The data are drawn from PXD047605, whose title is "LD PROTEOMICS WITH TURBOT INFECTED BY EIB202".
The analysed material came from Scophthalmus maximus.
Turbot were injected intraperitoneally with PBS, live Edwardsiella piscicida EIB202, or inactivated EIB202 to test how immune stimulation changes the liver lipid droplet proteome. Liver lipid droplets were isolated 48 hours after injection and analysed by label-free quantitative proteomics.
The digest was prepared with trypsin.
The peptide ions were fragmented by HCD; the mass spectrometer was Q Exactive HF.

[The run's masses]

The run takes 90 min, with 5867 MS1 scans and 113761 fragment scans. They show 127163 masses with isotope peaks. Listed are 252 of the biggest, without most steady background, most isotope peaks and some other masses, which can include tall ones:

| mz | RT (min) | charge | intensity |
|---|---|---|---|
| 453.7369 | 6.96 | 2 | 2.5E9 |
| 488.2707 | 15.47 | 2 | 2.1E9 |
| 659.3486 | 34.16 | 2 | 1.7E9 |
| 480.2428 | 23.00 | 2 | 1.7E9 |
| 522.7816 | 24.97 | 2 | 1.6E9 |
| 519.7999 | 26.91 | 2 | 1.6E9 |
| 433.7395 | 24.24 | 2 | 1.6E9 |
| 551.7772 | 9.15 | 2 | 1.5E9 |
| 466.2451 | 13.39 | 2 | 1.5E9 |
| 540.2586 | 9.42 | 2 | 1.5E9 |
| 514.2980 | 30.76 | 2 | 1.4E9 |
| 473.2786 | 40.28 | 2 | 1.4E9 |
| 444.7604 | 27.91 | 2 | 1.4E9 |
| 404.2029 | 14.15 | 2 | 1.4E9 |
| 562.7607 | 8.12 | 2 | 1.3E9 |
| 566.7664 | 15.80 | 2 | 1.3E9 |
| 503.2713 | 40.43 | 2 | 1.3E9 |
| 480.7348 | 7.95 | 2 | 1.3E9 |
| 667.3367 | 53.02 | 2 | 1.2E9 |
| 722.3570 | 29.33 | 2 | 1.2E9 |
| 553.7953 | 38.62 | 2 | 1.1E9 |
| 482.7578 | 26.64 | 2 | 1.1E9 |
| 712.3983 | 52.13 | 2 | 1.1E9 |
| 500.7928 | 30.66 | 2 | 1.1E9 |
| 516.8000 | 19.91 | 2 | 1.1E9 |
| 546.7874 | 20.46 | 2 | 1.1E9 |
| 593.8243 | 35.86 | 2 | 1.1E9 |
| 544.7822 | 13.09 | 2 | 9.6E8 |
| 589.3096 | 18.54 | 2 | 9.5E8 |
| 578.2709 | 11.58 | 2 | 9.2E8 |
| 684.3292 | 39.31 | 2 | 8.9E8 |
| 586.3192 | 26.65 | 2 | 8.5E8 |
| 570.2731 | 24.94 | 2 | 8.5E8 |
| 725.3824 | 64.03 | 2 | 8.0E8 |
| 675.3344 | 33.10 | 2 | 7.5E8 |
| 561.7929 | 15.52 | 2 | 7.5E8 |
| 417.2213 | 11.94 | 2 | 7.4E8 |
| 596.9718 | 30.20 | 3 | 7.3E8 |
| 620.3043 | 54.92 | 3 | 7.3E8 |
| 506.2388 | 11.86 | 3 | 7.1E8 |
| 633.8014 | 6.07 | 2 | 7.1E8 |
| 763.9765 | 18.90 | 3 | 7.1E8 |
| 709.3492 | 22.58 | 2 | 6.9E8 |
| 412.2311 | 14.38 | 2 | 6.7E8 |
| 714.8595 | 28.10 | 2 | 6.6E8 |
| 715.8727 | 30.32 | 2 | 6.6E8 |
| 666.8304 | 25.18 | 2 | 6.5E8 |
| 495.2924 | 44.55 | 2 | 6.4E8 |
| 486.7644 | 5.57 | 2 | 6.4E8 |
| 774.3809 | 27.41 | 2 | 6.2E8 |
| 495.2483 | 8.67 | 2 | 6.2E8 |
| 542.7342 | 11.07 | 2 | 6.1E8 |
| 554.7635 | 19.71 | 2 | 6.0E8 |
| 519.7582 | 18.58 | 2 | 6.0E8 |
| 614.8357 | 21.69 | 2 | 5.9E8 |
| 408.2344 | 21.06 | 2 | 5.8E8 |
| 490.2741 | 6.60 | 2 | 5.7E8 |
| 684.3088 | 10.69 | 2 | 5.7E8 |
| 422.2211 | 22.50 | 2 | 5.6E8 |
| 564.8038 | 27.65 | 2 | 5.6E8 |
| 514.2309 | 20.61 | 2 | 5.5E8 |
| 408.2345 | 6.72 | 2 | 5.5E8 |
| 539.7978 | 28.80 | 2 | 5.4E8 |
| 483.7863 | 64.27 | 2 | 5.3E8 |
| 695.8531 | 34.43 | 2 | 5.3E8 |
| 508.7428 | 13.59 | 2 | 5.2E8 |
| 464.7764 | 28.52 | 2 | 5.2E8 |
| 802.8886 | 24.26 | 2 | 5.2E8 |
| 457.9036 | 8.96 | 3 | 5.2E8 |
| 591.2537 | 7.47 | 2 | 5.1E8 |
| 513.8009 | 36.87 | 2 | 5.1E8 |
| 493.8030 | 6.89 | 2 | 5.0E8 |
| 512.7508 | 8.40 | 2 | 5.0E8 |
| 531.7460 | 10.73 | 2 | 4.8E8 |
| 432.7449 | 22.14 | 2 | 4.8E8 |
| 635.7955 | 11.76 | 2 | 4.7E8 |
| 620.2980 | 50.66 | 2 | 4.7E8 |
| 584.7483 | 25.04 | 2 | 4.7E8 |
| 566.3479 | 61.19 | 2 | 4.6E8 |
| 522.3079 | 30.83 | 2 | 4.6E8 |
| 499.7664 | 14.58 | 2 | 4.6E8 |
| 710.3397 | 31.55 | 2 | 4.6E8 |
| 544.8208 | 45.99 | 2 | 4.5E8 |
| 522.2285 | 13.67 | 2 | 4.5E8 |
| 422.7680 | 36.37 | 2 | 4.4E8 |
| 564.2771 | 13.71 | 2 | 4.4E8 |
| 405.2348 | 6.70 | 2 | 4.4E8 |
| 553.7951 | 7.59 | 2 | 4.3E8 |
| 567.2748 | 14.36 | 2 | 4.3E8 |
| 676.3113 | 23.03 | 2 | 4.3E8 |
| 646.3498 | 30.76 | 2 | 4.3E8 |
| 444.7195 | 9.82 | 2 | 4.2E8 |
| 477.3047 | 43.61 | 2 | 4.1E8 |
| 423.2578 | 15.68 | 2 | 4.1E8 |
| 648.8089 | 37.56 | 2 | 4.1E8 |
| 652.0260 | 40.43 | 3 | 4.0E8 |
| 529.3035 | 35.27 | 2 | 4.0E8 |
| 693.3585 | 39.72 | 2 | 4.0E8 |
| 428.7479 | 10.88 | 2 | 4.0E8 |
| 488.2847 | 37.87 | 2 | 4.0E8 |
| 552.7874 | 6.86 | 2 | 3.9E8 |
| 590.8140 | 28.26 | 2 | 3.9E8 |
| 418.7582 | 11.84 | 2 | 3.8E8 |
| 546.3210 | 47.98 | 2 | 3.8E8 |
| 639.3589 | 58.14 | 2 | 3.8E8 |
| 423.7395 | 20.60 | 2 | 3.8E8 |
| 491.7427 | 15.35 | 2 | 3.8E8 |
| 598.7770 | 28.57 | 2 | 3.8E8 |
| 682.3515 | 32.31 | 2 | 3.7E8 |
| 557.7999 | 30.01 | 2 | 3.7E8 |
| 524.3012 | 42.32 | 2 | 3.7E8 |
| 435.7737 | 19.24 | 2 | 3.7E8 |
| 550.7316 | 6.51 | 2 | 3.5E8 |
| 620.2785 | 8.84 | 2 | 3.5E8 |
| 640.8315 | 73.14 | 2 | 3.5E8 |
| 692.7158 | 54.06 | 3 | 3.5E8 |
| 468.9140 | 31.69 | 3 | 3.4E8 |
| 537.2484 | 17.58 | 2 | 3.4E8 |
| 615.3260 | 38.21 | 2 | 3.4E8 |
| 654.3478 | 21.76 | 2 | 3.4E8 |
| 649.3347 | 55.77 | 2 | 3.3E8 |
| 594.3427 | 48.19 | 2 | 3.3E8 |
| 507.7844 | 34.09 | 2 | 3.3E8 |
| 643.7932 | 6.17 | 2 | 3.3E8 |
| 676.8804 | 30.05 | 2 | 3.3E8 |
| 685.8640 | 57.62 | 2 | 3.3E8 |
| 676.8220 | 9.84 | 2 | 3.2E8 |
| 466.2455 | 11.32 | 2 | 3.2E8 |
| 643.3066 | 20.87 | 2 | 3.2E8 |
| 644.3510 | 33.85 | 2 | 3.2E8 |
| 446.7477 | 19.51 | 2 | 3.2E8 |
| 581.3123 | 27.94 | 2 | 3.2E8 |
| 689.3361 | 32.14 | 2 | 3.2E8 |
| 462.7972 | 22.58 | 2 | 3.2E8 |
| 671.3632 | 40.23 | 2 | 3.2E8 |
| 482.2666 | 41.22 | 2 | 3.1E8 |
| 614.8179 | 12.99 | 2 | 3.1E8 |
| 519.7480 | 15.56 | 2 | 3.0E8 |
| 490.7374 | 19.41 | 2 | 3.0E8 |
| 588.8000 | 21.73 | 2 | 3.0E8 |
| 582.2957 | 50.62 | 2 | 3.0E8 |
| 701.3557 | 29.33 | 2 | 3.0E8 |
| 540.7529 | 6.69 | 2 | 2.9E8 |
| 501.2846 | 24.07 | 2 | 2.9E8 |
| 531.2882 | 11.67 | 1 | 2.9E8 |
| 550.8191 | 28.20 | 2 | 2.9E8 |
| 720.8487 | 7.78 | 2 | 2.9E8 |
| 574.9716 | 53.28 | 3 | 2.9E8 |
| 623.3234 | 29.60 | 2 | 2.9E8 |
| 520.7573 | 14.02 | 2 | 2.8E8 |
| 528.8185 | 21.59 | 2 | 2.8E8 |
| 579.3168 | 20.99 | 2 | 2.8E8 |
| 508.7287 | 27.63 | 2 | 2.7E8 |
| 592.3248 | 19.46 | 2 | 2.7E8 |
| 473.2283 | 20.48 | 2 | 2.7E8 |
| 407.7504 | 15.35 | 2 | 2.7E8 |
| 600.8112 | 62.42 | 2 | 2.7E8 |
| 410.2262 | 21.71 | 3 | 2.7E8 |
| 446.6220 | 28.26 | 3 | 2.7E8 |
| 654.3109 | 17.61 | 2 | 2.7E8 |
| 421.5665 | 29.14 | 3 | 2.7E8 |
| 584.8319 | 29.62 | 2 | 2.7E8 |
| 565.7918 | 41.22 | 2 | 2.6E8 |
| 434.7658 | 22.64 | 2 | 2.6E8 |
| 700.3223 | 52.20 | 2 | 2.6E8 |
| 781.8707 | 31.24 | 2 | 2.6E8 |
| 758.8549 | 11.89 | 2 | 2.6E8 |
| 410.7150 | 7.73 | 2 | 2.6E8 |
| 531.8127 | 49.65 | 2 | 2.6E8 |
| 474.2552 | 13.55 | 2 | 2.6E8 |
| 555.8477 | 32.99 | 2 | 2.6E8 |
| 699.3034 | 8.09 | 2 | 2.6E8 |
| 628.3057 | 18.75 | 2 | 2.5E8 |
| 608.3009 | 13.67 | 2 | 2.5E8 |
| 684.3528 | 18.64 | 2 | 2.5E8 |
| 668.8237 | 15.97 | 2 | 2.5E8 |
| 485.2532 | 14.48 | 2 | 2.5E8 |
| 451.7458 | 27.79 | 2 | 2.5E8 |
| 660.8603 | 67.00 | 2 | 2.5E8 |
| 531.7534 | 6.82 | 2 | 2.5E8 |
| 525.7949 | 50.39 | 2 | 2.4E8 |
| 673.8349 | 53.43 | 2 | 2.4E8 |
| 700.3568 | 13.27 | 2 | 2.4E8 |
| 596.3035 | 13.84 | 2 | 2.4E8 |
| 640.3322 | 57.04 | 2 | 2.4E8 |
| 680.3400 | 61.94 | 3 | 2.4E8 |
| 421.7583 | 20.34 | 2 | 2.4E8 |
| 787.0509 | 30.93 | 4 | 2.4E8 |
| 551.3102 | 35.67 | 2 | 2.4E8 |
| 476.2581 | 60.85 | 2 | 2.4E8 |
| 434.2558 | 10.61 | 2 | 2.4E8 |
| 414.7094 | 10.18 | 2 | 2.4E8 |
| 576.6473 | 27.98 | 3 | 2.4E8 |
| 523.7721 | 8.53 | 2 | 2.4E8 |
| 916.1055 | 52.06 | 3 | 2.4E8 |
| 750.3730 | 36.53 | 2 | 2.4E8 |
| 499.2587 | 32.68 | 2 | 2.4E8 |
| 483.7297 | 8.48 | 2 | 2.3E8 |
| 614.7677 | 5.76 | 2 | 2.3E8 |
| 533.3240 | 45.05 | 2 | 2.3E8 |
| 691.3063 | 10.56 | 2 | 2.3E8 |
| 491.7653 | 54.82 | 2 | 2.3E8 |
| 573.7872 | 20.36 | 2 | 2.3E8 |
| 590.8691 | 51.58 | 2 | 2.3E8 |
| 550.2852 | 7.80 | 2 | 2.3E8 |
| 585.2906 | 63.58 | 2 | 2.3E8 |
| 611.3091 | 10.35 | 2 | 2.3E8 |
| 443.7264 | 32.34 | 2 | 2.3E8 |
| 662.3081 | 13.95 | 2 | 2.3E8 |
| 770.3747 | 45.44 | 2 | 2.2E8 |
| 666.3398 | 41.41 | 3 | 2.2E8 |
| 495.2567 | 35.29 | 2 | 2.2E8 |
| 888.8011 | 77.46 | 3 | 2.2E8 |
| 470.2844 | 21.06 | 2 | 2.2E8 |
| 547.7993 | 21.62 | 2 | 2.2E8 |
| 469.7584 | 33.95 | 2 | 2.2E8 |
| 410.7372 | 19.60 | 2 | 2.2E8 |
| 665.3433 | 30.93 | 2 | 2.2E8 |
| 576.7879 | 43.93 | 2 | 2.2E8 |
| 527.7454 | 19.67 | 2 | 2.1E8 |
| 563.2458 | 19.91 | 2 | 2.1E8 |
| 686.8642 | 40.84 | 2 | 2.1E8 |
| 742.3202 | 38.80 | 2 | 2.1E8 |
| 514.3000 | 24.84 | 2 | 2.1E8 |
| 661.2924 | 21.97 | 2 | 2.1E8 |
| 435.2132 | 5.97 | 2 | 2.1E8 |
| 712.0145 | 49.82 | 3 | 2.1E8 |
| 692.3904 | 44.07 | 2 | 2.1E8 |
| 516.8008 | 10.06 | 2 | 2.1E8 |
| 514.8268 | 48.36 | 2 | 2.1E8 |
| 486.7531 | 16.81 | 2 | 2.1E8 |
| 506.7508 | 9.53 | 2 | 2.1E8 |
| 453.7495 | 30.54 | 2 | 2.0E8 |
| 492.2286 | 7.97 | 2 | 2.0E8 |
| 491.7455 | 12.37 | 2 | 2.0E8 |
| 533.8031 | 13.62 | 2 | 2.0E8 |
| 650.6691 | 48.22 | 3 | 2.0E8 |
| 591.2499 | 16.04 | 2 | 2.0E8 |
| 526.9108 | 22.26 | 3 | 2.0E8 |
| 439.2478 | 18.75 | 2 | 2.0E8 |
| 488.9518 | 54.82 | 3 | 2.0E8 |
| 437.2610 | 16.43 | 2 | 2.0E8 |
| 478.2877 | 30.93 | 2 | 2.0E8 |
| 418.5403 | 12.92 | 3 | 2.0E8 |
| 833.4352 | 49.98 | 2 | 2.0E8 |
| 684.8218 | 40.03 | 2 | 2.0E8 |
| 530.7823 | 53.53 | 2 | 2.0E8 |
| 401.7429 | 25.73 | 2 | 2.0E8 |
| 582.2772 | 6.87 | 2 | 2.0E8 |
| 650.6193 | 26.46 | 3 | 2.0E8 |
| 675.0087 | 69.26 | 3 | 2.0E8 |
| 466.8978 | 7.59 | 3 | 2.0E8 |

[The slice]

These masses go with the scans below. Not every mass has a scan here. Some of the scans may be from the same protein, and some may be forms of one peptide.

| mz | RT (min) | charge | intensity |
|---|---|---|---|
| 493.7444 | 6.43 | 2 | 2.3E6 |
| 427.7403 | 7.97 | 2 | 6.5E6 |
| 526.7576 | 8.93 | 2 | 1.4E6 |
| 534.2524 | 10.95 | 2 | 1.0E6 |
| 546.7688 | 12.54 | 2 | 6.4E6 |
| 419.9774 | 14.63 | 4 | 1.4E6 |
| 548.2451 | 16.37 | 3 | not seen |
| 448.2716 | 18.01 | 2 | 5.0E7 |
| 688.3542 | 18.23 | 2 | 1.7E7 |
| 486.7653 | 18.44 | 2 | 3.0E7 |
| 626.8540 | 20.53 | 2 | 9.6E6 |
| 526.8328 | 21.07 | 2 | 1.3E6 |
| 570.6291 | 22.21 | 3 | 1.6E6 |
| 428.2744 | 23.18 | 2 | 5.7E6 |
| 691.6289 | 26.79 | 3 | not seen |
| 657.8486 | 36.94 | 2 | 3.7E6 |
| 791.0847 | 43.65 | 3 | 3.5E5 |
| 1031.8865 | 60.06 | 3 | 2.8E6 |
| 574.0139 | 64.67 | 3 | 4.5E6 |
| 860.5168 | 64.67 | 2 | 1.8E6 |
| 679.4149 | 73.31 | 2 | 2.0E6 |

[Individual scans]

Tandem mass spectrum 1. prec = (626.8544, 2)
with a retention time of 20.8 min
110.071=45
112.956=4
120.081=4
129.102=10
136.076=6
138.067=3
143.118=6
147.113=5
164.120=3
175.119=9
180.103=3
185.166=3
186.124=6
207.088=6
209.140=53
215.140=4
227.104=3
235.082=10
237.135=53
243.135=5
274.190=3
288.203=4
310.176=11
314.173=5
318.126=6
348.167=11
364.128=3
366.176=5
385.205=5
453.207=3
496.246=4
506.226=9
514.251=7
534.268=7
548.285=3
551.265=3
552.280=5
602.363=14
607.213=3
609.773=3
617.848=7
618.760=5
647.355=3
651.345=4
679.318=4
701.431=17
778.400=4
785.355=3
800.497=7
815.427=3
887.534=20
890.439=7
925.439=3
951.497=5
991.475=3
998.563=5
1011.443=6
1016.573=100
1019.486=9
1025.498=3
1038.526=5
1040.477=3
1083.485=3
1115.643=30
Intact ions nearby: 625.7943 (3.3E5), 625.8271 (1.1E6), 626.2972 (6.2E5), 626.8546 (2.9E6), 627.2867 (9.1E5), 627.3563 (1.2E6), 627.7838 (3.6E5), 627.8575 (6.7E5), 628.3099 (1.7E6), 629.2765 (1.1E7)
Best candidate: HVESVVGTGVLR
How sure: very high, 99%
Interpreted peaks: 110.071 = Imm-H, 175.119 = y1, 209.140 = a2, 237.135 = b2, 288.203 = y2, 348.167 = b3-H2O, 366.176 = b3, 453.207 = b4, 534.268 = b5-H2O, 552.280 = b5, 602.363 = y6, 617.848 = precursor-H2O++, 651.345 = b6, 701.431 = y7, 800.497 = y8, 887.534 = y9, 998.563 = y10-H2O, 1016.573 = y10, 1115.643 = y11

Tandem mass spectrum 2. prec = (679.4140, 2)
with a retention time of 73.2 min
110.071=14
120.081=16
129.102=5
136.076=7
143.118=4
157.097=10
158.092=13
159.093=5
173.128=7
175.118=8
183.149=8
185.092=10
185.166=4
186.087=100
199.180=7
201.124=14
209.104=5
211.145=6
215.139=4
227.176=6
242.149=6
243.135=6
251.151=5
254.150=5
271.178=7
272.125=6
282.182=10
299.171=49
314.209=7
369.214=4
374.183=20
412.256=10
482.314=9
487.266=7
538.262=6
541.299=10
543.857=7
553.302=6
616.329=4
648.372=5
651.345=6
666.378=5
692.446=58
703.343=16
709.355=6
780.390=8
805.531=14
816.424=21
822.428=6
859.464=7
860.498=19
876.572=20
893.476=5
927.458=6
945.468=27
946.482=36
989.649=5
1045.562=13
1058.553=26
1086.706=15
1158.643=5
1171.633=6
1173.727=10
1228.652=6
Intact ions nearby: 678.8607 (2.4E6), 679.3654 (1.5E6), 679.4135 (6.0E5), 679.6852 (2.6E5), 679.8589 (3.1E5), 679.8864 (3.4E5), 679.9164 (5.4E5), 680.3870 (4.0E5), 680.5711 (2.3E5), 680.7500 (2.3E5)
Best candidate: SPSPIALPIPLPR
How sure: very high, 99%
Interpreted peaks: 157.097 = a2, 158.092 = y1-NH3, 175.118 = y1, 185.092 = b2, 272.125 = b3, 282.182 = internal PIA, 369.214 = internal SPIA, 482.314 = y4, 543.857 = y10++, 553.302 = b6, 648.372 = b7-H2O, 666.378 = b7, 692.446 = y6, 805.531 = y7, 876.572 = y8, 989.649 = y9, 1086.706 = y10, 1173.727 = y11

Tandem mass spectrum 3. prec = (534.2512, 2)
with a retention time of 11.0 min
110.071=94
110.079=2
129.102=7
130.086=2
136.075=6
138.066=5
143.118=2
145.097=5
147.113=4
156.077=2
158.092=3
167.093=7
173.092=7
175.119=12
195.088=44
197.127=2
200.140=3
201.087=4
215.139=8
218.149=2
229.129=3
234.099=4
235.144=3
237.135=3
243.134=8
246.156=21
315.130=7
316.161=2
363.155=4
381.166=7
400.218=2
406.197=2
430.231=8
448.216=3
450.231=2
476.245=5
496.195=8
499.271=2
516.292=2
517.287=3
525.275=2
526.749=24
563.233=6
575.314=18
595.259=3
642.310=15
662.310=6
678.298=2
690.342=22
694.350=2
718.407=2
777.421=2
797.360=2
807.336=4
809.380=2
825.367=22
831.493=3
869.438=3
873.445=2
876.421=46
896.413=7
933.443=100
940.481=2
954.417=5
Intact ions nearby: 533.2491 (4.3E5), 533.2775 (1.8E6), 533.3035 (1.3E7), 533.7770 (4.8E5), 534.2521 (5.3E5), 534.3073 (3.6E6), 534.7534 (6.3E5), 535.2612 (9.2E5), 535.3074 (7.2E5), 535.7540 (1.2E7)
Best candidate: IEYVDESGR
How sure: high, 90%
Interpreted peaks: 136.075 = Imm-Y, 158.092 = y1-NH3, 175.119 = y1, 215.139 = a2, 243.134 = b2, 406.197 = b3, 448.216 = y4, 662.310 = y6, 825.367 = y7, 954.417 = y8

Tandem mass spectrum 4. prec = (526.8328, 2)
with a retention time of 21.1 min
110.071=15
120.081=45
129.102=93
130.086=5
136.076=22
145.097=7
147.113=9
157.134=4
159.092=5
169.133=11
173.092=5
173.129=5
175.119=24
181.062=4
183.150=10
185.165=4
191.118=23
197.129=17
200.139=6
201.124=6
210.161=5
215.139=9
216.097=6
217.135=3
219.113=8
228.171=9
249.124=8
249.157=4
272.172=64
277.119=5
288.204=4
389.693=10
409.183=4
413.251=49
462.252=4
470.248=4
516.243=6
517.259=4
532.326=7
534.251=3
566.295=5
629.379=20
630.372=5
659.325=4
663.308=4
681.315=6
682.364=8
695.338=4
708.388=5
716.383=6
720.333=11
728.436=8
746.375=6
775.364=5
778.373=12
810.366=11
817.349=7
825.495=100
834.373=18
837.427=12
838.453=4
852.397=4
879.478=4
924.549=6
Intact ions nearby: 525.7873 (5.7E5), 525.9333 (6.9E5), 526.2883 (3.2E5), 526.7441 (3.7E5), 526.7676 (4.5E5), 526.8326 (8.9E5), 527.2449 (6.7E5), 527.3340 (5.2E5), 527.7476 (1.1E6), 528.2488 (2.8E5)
Best candidate: KVPVNLLNR
How sure: very high, 99%
Interpreted peaks: 175.119 = y1, 210.161 = b2-H2O, 228.171 = b2, 413.251 = y7++, 629.379 = y5, 728.436 = y6, 825.495 = y7

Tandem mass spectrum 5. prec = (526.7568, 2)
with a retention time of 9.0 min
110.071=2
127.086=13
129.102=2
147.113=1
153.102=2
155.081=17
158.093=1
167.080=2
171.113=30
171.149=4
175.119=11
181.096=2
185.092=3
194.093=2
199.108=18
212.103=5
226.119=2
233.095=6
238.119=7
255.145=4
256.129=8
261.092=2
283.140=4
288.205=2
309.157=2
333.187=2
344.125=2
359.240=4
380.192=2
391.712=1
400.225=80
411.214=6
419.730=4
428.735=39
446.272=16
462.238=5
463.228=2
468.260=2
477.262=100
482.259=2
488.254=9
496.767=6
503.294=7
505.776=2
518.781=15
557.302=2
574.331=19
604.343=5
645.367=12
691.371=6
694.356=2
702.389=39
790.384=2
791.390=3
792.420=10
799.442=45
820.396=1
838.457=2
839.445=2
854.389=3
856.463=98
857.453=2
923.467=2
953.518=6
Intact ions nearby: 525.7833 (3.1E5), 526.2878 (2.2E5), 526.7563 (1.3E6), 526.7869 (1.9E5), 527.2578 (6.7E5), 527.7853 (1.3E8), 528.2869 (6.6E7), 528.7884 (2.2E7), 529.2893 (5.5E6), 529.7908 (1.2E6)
Best candidate: EMTSTGLASR
How sure: high, 90%
Interpreted peaks: 158.093 = y1-NH3, 175.119 = y1, 233.095 = a2, 261.092 = b2, 333.187 = y3, 344.125 = b3-H2O, 446.272 = y4, 462.238 = y9++, 503.294 = y5, 604.343 = y6, 691.371 = y7, 792.420 = y8, 923.467 = y9

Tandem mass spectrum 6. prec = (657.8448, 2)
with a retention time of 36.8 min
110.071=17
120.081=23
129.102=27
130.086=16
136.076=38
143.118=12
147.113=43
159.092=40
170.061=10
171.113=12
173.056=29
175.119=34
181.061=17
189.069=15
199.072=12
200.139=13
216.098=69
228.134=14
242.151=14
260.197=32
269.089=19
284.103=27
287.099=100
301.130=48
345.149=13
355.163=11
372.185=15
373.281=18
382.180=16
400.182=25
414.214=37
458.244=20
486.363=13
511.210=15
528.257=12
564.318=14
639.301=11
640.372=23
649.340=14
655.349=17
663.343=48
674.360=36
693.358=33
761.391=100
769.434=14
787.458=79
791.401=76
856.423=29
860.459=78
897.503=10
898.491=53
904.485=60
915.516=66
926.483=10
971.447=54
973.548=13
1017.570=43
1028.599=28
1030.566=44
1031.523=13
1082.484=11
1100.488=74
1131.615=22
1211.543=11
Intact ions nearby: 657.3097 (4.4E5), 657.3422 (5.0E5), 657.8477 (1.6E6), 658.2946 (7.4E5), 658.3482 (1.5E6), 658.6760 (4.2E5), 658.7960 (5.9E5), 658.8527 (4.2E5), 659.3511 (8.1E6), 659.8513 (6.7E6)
Best candidate: DGNLQEGDIILK
How sure: high, 90%
Interpreted peaks: 129.102 = y1-H2O, 130.086 = y1-NH3, 147.113 = y1, 173.056 = b2, 260.197 = y2, 269.089 = b3-H2O, 287.099 = b3, 372.185 = a4, 373.281 = y3, 400.182 = b4, 486.363 = y4, 511.210 = b5-NH3, 649.340 = precursor-NH3++, 787.458 = y7, 897.503 = y8-H2O, 898.491 = y8-NH3, 915.516 = y8, 1028.599 = y9

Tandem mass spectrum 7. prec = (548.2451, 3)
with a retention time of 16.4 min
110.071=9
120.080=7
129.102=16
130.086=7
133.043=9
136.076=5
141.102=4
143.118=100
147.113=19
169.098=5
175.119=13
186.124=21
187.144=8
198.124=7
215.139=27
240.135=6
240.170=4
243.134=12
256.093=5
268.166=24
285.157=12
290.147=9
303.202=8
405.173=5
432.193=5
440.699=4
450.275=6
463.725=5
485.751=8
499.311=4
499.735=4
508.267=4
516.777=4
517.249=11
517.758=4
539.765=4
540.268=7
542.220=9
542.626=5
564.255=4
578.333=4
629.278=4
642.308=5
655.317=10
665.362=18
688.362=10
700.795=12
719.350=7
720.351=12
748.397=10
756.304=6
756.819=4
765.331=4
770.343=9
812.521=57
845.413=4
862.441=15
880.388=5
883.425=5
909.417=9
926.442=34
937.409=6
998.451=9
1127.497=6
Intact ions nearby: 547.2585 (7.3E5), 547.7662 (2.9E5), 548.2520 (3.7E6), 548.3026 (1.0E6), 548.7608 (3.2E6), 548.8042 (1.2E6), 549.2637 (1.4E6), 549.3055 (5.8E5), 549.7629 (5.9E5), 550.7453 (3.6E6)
Best candidate: LEGSEEDLDLHDDR
How sure: very high, 99%
Interpreted peaks: 110.071 = Imm-H, 175.119 = y1, 215.139 = a2, 243.134 = b2, 290.147 = y2, 405.173 = y3, 499.735 = y8++, 564.255 = y9++, 655.317 = y5, 700.795 = y12++, 770.343 = y6, 883.425 = y7, 998.451 = y8, 1127.497 = y9

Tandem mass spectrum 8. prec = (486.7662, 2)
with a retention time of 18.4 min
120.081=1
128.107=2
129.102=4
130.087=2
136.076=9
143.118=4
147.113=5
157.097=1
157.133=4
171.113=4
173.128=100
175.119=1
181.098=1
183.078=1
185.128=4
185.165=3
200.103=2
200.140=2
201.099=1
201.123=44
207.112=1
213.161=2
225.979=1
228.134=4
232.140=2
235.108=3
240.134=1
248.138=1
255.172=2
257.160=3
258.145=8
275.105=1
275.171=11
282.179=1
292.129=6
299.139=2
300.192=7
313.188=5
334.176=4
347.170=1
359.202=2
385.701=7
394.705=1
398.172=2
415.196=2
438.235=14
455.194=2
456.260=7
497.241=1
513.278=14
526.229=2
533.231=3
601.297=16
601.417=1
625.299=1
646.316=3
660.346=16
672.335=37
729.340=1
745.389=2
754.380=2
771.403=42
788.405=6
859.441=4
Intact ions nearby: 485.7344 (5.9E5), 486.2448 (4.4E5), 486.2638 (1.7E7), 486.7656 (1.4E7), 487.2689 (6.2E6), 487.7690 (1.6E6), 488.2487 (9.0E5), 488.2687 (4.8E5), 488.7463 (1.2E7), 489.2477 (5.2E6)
Best candidate: LAQFGPPSR
How sure: very high, 98%
Interpreted peaks: 120.081 = Imm-F, 157.133 = a2, 175.119 = y1, 185.128 = b2, 248.138 = y5-H2O++, 313.188 = b3, 359.202 = y3, 385.701 = y7-H2O++, 394.705 = y7++, 456.260 = y4, 513.278 = y5, 660.346 = y6, 788.405 = y7, 859.441 = y8
Probable second peptide in the scan: SLVAYYQK/2 at m/z 486.26, with 147.113 = y1, 201.123 = b2, 275.171 = y2, 300.192 = b3, 438.235 = y3, 601.297 = y4, 672.335 = y5, 771.403 = y6

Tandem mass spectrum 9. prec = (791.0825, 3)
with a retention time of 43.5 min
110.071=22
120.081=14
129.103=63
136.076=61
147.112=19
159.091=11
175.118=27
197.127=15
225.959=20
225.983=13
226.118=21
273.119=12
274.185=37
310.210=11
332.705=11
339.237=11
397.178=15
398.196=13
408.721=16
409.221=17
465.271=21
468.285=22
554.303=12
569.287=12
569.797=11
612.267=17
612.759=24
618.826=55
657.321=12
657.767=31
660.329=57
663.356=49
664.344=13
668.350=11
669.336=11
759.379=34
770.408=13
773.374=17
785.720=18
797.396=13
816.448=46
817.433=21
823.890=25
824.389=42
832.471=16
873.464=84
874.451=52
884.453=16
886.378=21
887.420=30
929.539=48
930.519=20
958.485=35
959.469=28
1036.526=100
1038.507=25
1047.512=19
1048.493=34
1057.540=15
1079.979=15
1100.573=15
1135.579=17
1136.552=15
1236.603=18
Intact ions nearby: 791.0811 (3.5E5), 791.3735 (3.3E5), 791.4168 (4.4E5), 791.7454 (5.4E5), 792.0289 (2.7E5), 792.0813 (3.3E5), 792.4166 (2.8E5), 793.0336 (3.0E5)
Best candidate: VPLKPSLEDQEVYGPNTVMVR
How sure: high, 90%
Interpreted peaks: 136.076 = Imm-Y, 175.118 = y1, 197.127 = b2, 274.185 = y2, 310.210 = b3, 339.237 = internal PLK, 408.721 = y7++, 554.303 = b10++, 618.826 = b11++, 668.350 = b12++, 816.448 = y7, 873.464 = y8, 1036.526 = y9, 1135.579 = y10

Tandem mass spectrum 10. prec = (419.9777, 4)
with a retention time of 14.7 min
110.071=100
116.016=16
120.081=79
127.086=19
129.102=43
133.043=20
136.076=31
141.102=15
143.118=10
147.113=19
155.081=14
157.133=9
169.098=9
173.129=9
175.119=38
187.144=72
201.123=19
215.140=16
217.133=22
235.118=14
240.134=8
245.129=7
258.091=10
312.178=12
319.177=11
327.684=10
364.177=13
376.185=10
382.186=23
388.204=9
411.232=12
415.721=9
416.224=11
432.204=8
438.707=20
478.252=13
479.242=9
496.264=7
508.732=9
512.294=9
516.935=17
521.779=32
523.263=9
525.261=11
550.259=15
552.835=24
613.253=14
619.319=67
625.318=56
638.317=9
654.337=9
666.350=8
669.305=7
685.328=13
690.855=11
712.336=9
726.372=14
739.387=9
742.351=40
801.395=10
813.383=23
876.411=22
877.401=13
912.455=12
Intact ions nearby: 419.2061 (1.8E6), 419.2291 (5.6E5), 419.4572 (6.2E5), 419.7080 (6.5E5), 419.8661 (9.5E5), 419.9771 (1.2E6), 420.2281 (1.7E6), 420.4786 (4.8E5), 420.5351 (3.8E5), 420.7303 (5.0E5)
Best candidate: KPAAIFHVTVGEHDR
How sure: very high, 99%
Interpreted peaks: 110.071 = Imm-H, 120.081 = Imm-F, 175.119 = y1, 240.134 = internal PAA, 415.721 = precursor-NH3++++, 516.935 = y14+++, 525.261 = y9++, 690.855 = y12++, 712.336 = y6, 726.372 = y13++, 813.383 = y7, 912.455 = y8

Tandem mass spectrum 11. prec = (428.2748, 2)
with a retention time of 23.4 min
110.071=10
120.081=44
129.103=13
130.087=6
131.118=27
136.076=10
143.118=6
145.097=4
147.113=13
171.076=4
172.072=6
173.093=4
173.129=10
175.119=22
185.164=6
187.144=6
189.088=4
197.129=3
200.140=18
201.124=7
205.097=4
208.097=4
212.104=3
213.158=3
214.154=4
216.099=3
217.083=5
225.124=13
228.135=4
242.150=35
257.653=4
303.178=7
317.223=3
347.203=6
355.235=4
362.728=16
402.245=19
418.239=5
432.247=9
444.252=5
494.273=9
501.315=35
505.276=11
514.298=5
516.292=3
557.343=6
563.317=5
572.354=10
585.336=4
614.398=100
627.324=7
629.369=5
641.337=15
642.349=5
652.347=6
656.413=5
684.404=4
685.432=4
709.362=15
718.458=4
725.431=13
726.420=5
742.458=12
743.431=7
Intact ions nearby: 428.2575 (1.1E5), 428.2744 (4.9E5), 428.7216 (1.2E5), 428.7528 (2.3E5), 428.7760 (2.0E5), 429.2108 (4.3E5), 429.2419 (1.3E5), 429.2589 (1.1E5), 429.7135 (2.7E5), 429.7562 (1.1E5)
Best candidate: LQLVVQR
How sure: very high, 99%
Interpreted peaks: 175.119 = y1, 214.154 = a2, 225.124 = b2-NH3, 242.150 = b2, 303.178 = y2, 355.235 = b3, 402.245 = y3, 501.315 = y4, 614.398 = y5, 725.431 = y6-NH3, 742.458 = y6

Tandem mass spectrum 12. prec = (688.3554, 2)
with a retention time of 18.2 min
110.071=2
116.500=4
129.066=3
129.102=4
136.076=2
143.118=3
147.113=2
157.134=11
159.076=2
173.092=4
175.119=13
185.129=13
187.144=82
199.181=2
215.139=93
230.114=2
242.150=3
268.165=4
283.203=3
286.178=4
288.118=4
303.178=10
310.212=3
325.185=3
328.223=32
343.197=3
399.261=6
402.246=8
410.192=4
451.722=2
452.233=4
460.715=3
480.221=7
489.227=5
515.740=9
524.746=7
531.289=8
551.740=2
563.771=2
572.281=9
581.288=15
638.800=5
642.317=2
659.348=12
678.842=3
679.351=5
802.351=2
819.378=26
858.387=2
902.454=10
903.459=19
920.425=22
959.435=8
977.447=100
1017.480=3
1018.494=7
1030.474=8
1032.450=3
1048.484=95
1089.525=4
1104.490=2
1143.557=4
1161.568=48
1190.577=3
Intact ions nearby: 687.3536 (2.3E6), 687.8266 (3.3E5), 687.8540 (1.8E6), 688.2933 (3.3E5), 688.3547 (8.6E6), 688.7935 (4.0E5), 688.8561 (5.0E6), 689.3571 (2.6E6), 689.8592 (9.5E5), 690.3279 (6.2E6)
Best candidate: TLLAGTC[Carbamidomethyl]QEVQR
How sure: very high, 99%
Interpreted peaks: 129.066 = internal AG, 157.134 = internal LA-CO, 159.076 = internal GT, 175.119 = y1, 185.129 = internal LA, 187.144 = a2, 215.139 = b2, 230.114 = internal AGT, 242.150 = internal LAG, 303.178 = y2, 310.212 = b3-H2O, 328.223 = b3, 343.197 = internal LAGT, 399.261 = b4, 402.246 = y3, 410.192 = y6++, 460.715 = y7++, 480.221 = y8-H2O++, 489.227 = y8++, 515.740 = y9-H2O++, 524.746 = y9++, 531.289 = y4, 572.281 = y10-H2O++, 581.288 = y10++, 642.317 = y5-NH3, 659.348 = y5, 679.351 = precursor-H2O++, 802.351 = y6-NH3, 819.378 = y6, 920.425 = y7, 959.435 = y8-H2O, 977.447 = y8, 1030.474 = y9-H2O, 1048.484 = y9, 1143.557 = y10-H2O, 1161.568 = y10

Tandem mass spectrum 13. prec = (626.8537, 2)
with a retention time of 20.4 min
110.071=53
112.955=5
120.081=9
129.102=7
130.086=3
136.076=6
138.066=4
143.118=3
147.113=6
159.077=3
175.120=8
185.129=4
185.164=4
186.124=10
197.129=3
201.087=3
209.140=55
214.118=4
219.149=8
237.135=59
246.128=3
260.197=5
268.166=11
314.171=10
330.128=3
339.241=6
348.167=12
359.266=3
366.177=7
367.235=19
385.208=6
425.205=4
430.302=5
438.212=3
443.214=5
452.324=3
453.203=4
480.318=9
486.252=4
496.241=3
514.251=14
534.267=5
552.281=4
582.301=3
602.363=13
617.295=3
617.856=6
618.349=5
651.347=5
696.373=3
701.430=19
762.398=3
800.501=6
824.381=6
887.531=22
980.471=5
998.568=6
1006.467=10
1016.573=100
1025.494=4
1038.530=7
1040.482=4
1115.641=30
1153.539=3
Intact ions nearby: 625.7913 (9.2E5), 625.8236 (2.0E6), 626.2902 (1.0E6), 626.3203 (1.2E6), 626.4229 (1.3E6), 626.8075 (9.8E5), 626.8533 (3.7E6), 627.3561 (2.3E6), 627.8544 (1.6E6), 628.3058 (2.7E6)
The same precursor as scan 1 and at about the same time. Shared peaks include that scan's b6, y1, y6, y7, y8, y9, y10 and y11.
Best candidate: HVESVVGTGVLR
How sure: very high, 99%
Interpreted peaks: 110.071 = Imm-H, 159.077 = internal GT, 175.120 = y1, 209.140 = a2, 237.135 = b2, 348.167 = b3-H2O, 366.177 = b3, 534.267 = b5-H2O, 552.281 = b5, 602.363 = y6, 651.347 = b6, 701.430 = y7, 800.501 = y8, 887.531 = y9, 998.568 = y10-H2O, 1016.573 = y10, 1115.641 = y11

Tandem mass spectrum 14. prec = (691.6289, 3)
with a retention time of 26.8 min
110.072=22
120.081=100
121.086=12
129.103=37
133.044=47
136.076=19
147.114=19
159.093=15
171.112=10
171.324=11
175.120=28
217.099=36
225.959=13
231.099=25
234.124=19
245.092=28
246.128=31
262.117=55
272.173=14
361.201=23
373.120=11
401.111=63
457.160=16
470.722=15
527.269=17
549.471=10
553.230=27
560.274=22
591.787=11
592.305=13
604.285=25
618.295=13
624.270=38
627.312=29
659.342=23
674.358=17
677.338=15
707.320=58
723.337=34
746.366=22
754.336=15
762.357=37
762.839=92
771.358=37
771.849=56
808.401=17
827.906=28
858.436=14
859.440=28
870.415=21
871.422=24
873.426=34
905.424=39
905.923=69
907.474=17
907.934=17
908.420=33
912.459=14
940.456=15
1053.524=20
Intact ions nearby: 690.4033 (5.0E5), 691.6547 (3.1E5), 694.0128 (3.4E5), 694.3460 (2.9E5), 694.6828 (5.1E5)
Best candidate: EEC[Carbamidomethyl]IQC[Carbamidomethyl]AEGHLQQEWR
How sure: high, 90%
Interpreted peaks: 110.072 = Imm-H, 133.044 = Imm-C(cam), 159.093 = Imm-W, 175.120 = y1, 231.099 = a2, 361.201 = y2, 401.111 = b3-H2O, 527.269 = y8++, 591.787 = y9++, 618.295 = y4, 627.312 = y10++, 707.320 = y11++, 746.366 = y5, 762.357 = y12-H2O++, 762.839 = y12-NH3++, 771.358 = y12++, 827.906 = y13++, 859.440 = y6, 1053.524 = y8

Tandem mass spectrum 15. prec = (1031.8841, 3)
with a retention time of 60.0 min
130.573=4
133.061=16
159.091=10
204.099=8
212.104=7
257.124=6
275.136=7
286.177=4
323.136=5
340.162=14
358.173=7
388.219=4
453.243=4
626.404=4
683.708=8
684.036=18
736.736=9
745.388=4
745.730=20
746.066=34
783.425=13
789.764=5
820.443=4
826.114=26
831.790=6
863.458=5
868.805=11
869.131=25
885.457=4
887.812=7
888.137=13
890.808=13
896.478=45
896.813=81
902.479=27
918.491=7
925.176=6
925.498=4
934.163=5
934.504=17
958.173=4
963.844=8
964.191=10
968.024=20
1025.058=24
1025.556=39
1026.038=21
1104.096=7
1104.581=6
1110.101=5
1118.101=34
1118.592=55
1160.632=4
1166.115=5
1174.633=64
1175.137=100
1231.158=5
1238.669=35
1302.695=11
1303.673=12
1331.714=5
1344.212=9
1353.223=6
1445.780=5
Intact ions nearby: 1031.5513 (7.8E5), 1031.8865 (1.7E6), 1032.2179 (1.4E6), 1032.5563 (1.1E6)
Best candidate: no reliable match

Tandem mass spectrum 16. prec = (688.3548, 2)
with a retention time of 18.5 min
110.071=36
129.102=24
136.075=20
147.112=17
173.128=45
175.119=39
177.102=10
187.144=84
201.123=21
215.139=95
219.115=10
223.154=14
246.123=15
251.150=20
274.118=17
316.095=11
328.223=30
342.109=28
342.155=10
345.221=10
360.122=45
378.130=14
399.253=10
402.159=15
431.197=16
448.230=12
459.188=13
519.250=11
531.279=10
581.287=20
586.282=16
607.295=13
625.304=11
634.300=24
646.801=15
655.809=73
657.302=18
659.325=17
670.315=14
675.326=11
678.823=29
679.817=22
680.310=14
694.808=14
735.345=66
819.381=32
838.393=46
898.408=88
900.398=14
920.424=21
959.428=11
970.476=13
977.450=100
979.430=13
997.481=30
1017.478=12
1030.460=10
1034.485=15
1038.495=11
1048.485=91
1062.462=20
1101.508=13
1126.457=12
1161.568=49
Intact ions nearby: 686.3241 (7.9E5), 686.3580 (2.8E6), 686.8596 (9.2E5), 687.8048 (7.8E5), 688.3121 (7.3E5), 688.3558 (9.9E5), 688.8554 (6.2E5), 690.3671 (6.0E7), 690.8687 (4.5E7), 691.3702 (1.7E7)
The same precursor as scan 12 and at about the same time. The peaks in common include scan 12's b3, y1, y6, y7, y8, y9, y10 and y10++.
Best candidate: TLLAGTC[Carbamidomethyl]QEVQR
How sure: very high, 99%
Interpreted peaks: 175.119 = y1, 187.144 = a2, 215.139 = b2, 328.223 = b3, 581.287 = y10++, 819.381 = y6, 920.424 = y7, 959.428 = y8-H2O, 977.450 = y8, 1048.485 = y9, 1161.568 = y10

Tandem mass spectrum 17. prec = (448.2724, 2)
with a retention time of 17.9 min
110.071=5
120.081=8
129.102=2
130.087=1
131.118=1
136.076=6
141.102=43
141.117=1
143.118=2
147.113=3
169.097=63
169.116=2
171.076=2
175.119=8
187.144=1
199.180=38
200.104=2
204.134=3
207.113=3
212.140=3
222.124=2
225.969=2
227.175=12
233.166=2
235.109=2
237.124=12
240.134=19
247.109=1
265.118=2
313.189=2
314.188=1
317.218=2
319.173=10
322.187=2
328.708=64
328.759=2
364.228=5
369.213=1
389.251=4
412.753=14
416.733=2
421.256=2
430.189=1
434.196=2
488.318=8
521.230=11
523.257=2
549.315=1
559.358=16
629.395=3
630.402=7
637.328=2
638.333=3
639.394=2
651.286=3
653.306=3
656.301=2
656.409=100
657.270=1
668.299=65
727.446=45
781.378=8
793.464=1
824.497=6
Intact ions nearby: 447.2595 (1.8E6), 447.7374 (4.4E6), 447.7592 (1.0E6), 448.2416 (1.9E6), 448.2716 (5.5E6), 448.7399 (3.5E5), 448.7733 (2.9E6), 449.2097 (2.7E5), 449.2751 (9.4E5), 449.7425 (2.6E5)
Best candidate: APAPAVTLR
How sure: very high, 99%
Interpreted peaks: 141.102 = a2, 169.097 = b2, 175.119 = y1, 212.140 = a3, 222.124 = b3-H2O, 240.134 = b3, 319.173 = b4-H2O, 328.708 = y6++, 364.228 = y7++, 369.213 = internal PAVT, 389.251 = y3, 412.753 = y8++, 488.318 = y4, 559.358 = y5, 656.409 = y6, 727.446 = y7, 824.497 = y8

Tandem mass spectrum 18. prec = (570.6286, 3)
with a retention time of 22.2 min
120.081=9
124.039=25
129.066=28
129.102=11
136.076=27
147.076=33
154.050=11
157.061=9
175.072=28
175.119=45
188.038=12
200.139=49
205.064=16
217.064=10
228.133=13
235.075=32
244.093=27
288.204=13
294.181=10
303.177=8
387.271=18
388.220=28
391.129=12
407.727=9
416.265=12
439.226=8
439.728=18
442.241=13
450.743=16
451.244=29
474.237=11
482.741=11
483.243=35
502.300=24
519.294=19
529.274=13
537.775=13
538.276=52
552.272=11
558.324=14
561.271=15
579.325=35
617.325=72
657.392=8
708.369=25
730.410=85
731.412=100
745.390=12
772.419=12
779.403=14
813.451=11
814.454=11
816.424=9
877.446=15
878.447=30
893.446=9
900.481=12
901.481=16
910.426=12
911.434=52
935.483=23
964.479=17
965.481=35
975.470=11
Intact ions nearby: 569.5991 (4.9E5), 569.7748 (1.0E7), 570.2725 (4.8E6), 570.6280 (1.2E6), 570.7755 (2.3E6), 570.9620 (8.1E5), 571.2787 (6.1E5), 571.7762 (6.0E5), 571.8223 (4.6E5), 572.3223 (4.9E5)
Best candidate: KNLYPEANAEYLQR at M+1
How sure: high, 90%
Interpreted peaks: 136.076 = Imm-Y, 175.119 = y1, 303.177 = y2, 416.265 = y3, 474.237 = y8-NH3++, 482.741 = y8++, 483.243 = y8++ isotope, 519.294 = b4, 579.325 = y4, 708.369 = y5, 745.390 = b6, 779.403 = y6, 816.424 = b7, 893.446 = y7, 964.479 = y8, 965.481 = y8 isotope
Probable second peptide in the scan: SSSM[Oxidation]LDDVIR/2 at m/z 569.77, with 175.072 = b2, 288.204 = y2, 387.271 = y3, 502.300 = y4, 617.325 = y5, 730.410 = y6, 877.446 = y7

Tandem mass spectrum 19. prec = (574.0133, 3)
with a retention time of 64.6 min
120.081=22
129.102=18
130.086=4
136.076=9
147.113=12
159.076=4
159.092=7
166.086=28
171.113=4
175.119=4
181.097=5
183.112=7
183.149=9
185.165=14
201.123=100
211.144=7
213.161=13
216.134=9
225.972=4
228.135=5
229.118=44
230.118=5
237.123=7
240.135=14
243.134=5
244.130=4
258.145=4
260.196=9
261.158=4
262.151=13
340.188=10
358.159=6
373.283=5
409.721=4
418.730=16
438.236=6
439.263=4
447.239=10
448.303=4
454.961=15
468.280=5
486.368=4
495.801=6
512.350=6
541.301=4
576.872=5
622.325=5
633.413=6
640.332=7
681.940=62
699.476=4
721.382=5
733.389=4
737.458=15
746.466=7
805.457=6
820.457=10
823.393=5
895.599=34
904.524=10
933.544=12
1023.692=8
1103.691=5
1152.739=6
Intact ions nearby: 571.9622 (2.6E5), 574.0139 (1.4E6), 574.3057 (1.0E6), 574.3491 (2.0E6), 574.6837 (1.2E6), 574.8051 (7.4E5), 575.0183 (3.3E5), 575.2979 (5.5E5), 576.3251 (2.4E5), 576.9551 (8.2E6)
Best candidate: DLEPLEKPVNVLLLK
How sure: very high, 99%
Interpreted peaks: 129.102 = y1-H2O, 130.086 = y1-NH3, 147.113 = y1, 183.149 = internal PL-CO, 185.165 = internal VL-CO, 201.123 = a2, 211.144 = internal PL, 213.161 = internal VL, 229.118 = b2, 240.135 = internal EK-H2O, 243.134 = internal LE, 258.145 = internal EK, 260.196 = y2, 340.188 = internal LEP, 358.159 = b3, 373.283 = y3, 448.303 = y8++, 454.961 = y12+++, 468.280 = internal PLEK, 486.368 = y4, 512.350 = y9++, 576.872 = y10++, 633.413 = y11++, 681.940 = y12++, 699.476 = y6, 737.458 = y13-H2O++, 746.466 = y13++, 895.599 = y8, 1023.692 = y9, 1152.739 = y10

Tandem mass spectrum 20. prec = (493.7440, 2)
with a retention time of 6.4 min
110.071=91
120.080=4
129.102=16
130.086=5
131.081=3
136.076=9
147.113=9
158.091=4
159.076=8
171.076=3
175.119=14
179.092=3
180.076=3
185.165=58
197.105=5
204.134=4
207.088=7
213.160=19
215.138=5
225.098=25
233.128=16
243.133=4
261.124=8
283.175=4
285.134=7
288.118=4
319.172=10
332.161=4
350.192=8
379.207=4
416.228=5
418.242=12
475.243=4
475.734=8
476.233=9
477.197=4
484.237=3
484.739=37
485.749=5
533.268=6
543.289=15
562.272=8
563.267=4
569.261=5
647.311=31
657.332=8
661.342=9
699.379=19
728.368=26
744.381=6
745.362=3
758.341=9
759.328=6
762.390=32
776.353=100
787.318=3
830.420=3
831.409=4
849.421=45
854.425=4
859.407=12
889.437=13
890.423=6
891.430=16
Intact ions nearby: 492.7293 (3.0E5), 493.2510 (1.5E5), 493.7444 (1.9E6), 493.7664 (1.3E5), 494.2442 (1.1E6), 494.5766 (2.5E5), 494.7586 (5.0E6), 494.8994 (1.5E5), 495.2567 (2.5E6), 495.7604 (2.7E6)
Best candidate: HSTVSGWGR
How sure: very high, 99%
Interpreted peaks: 110.071 = Imm-H, 158.091 = y1-NH3, 175.119 = y1, 197.105 = a2, 207.088 = b2-H2O, 225.098 = b2, 285.134 = b6++, 475.243 = y4, 484.739 = precursor-H2O++, 562.272 = y5, 569.261 = b6, 661.342 = y6, 744.381 = y7-H2O, 745.362 = y7-NH3, 762.390 = y7, 831.409 = y8-H2O, 849.421 = y8

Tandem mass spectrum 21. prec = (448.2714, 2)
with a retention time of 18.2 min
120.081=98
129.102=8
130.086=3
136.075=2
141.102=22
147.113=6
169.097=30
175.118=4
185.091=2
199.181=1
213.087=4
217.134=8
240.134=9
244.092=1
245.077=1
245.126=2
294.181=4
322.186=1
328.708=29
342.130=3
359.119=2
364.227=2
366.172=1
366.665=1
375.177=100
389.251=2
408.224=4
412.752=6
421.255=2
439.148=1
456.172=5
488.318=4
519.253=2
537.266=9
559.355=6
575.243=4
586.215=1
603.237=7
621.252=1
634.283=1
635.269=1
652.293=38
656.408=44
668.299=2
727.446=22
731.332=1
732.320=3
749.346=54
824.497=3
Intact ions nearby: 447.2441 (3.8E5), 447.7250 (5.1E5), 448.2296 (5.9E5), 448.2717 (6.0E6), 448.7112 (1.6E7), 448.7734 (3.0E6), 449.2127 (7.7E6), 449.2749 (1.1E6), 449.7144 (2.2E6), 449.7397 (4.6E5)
Same precursor as scan 17 and at about the same time. The peaks in common include scan 17's y4, y5, y6, y6++, y7, y7++, y8 and y8++.
Best candidate: APAPAVTLR
How sure: very high, 99%
Interpreted peaks: 141.102 = a2, 169.097 = b2, 175.118 = y1, 240.134 = b3, 328.708 = y6++, 364.227 = y7++, 389.251 = y3, 408.224 = b5, 412.752 = y8++, 488.318 = y4, 559.355 = y5, 656.408 = y6, 727.446 = y7, 824.497 = y8

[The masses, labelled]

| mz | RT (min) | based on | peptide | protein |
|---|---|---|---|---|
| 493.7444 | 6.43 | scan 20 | HSTVSGWGR | trypsin (A0A6A4TM12) |
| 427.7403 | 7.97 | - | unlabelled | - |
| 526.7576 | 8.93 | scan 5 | EMTSTGLASR | Putative tight junction protein ZO-2-like (A0A2U9CGT7) |
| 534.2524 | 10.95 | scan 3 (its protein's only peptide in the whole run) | IEYVDESGR | sart1 (rests on one peptide) |
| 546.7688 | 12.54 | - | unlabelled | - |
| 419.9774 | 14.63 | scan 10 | KPAAIFHVTVGEHDR | trypsin (A0A6A4TM12) |
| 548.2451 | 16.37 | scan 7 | LEGSEEDLDLHDDR | Putative tight junction protein ZO-2-like (A0A2U9CGT7) |
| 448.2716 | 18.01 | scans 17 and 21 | APAPAVTLR | Transmembrane protein 109 (A0A6A4SVW0) |
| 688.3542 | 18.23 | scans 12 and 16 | TLLAGTC[Carbamidomethyl]QEVQR | Transmembrane protein 109 (A0A6A4SVW0) |
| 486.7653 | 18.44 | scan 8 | LAQFGPPSR | trypsin (A0A6A4TM12) |
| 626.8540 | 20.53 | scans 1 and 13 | HVESVVGTGVLR | Transmembrane protein 109 (A0A6A4SVW0) |
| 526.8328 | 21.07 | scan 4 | KVPVNLLNR | Putative tight junction protein ZO-2-like (A0A2U9CGT7) |
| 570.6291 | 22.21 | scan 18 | KNLYPEANAEYLQR at M+1 | Putative metalloreductase STEAP4 (A0A2U9AYC5) |
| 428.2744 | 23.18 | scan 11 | LQLVVQR | Putative tight junction protein ZO-2-like (A0A2U9CGT7) |
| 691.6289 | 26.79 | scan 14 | EEC[Carbamidomethyl]IQC[Carbamidomethyl]AEGHLQQEWR | Putative proprotein convertase subtilisin/kexin type 6 (A0A2U9BDV3) |
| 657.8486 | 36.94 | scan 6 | DGNLQEGDIILK | Putative tight junction protein ZO-2-like (A0A2U9CGT7) |
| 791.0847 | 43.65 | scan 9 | VPLKPSLEDQEVYGPNTVMVR | Putative tight junction protein ZO-2-like (A0A2U9CGT7) |
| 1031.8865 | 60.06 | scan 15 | unlabelled | - |
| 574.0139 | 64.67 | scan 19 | DLEPLEKPVNVLLLK | Putative tight junction protein ZO-2-like (A0A2U9CGT7) |
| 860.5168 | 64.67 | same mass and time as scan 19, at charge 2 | DLEPLEKPVNVLLLK | Putative tight junction protein ZO-2-like (A0A2U9CGT7) |
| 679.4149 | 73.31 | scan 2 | SPSPIALPIPLPR | Putative tight junction protein ZO-2-like (A0A2U9CGT7) |

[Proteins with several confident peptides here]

- Scans 1, 12, 13, 16, 17 and 21: 3 peptides of Transmembrane protein 109 (F2P81_007621, A0A6A4SVW0). These scans cover residues 45-77 of its 302 residues.
- Scans 2, 4, 5, 6, 7, 9, 11 and 19: 8 peptides of Putative tight junction protein ZO-2-like (SMAX5B_015091, A0A2U9CGT7). These scans cover residues 931-939, 1132-1144, 1148-1162, 1181-1202, 1227-1233, 1352-1372 and 1751-1764 of its 2035 residues.
- Scans 8, 10 and 20: 3 peptides of trypsin (F2P81_002854, A0A6A4TM12). These scans cover residues 37-51 and 117-134 of its 228 residues.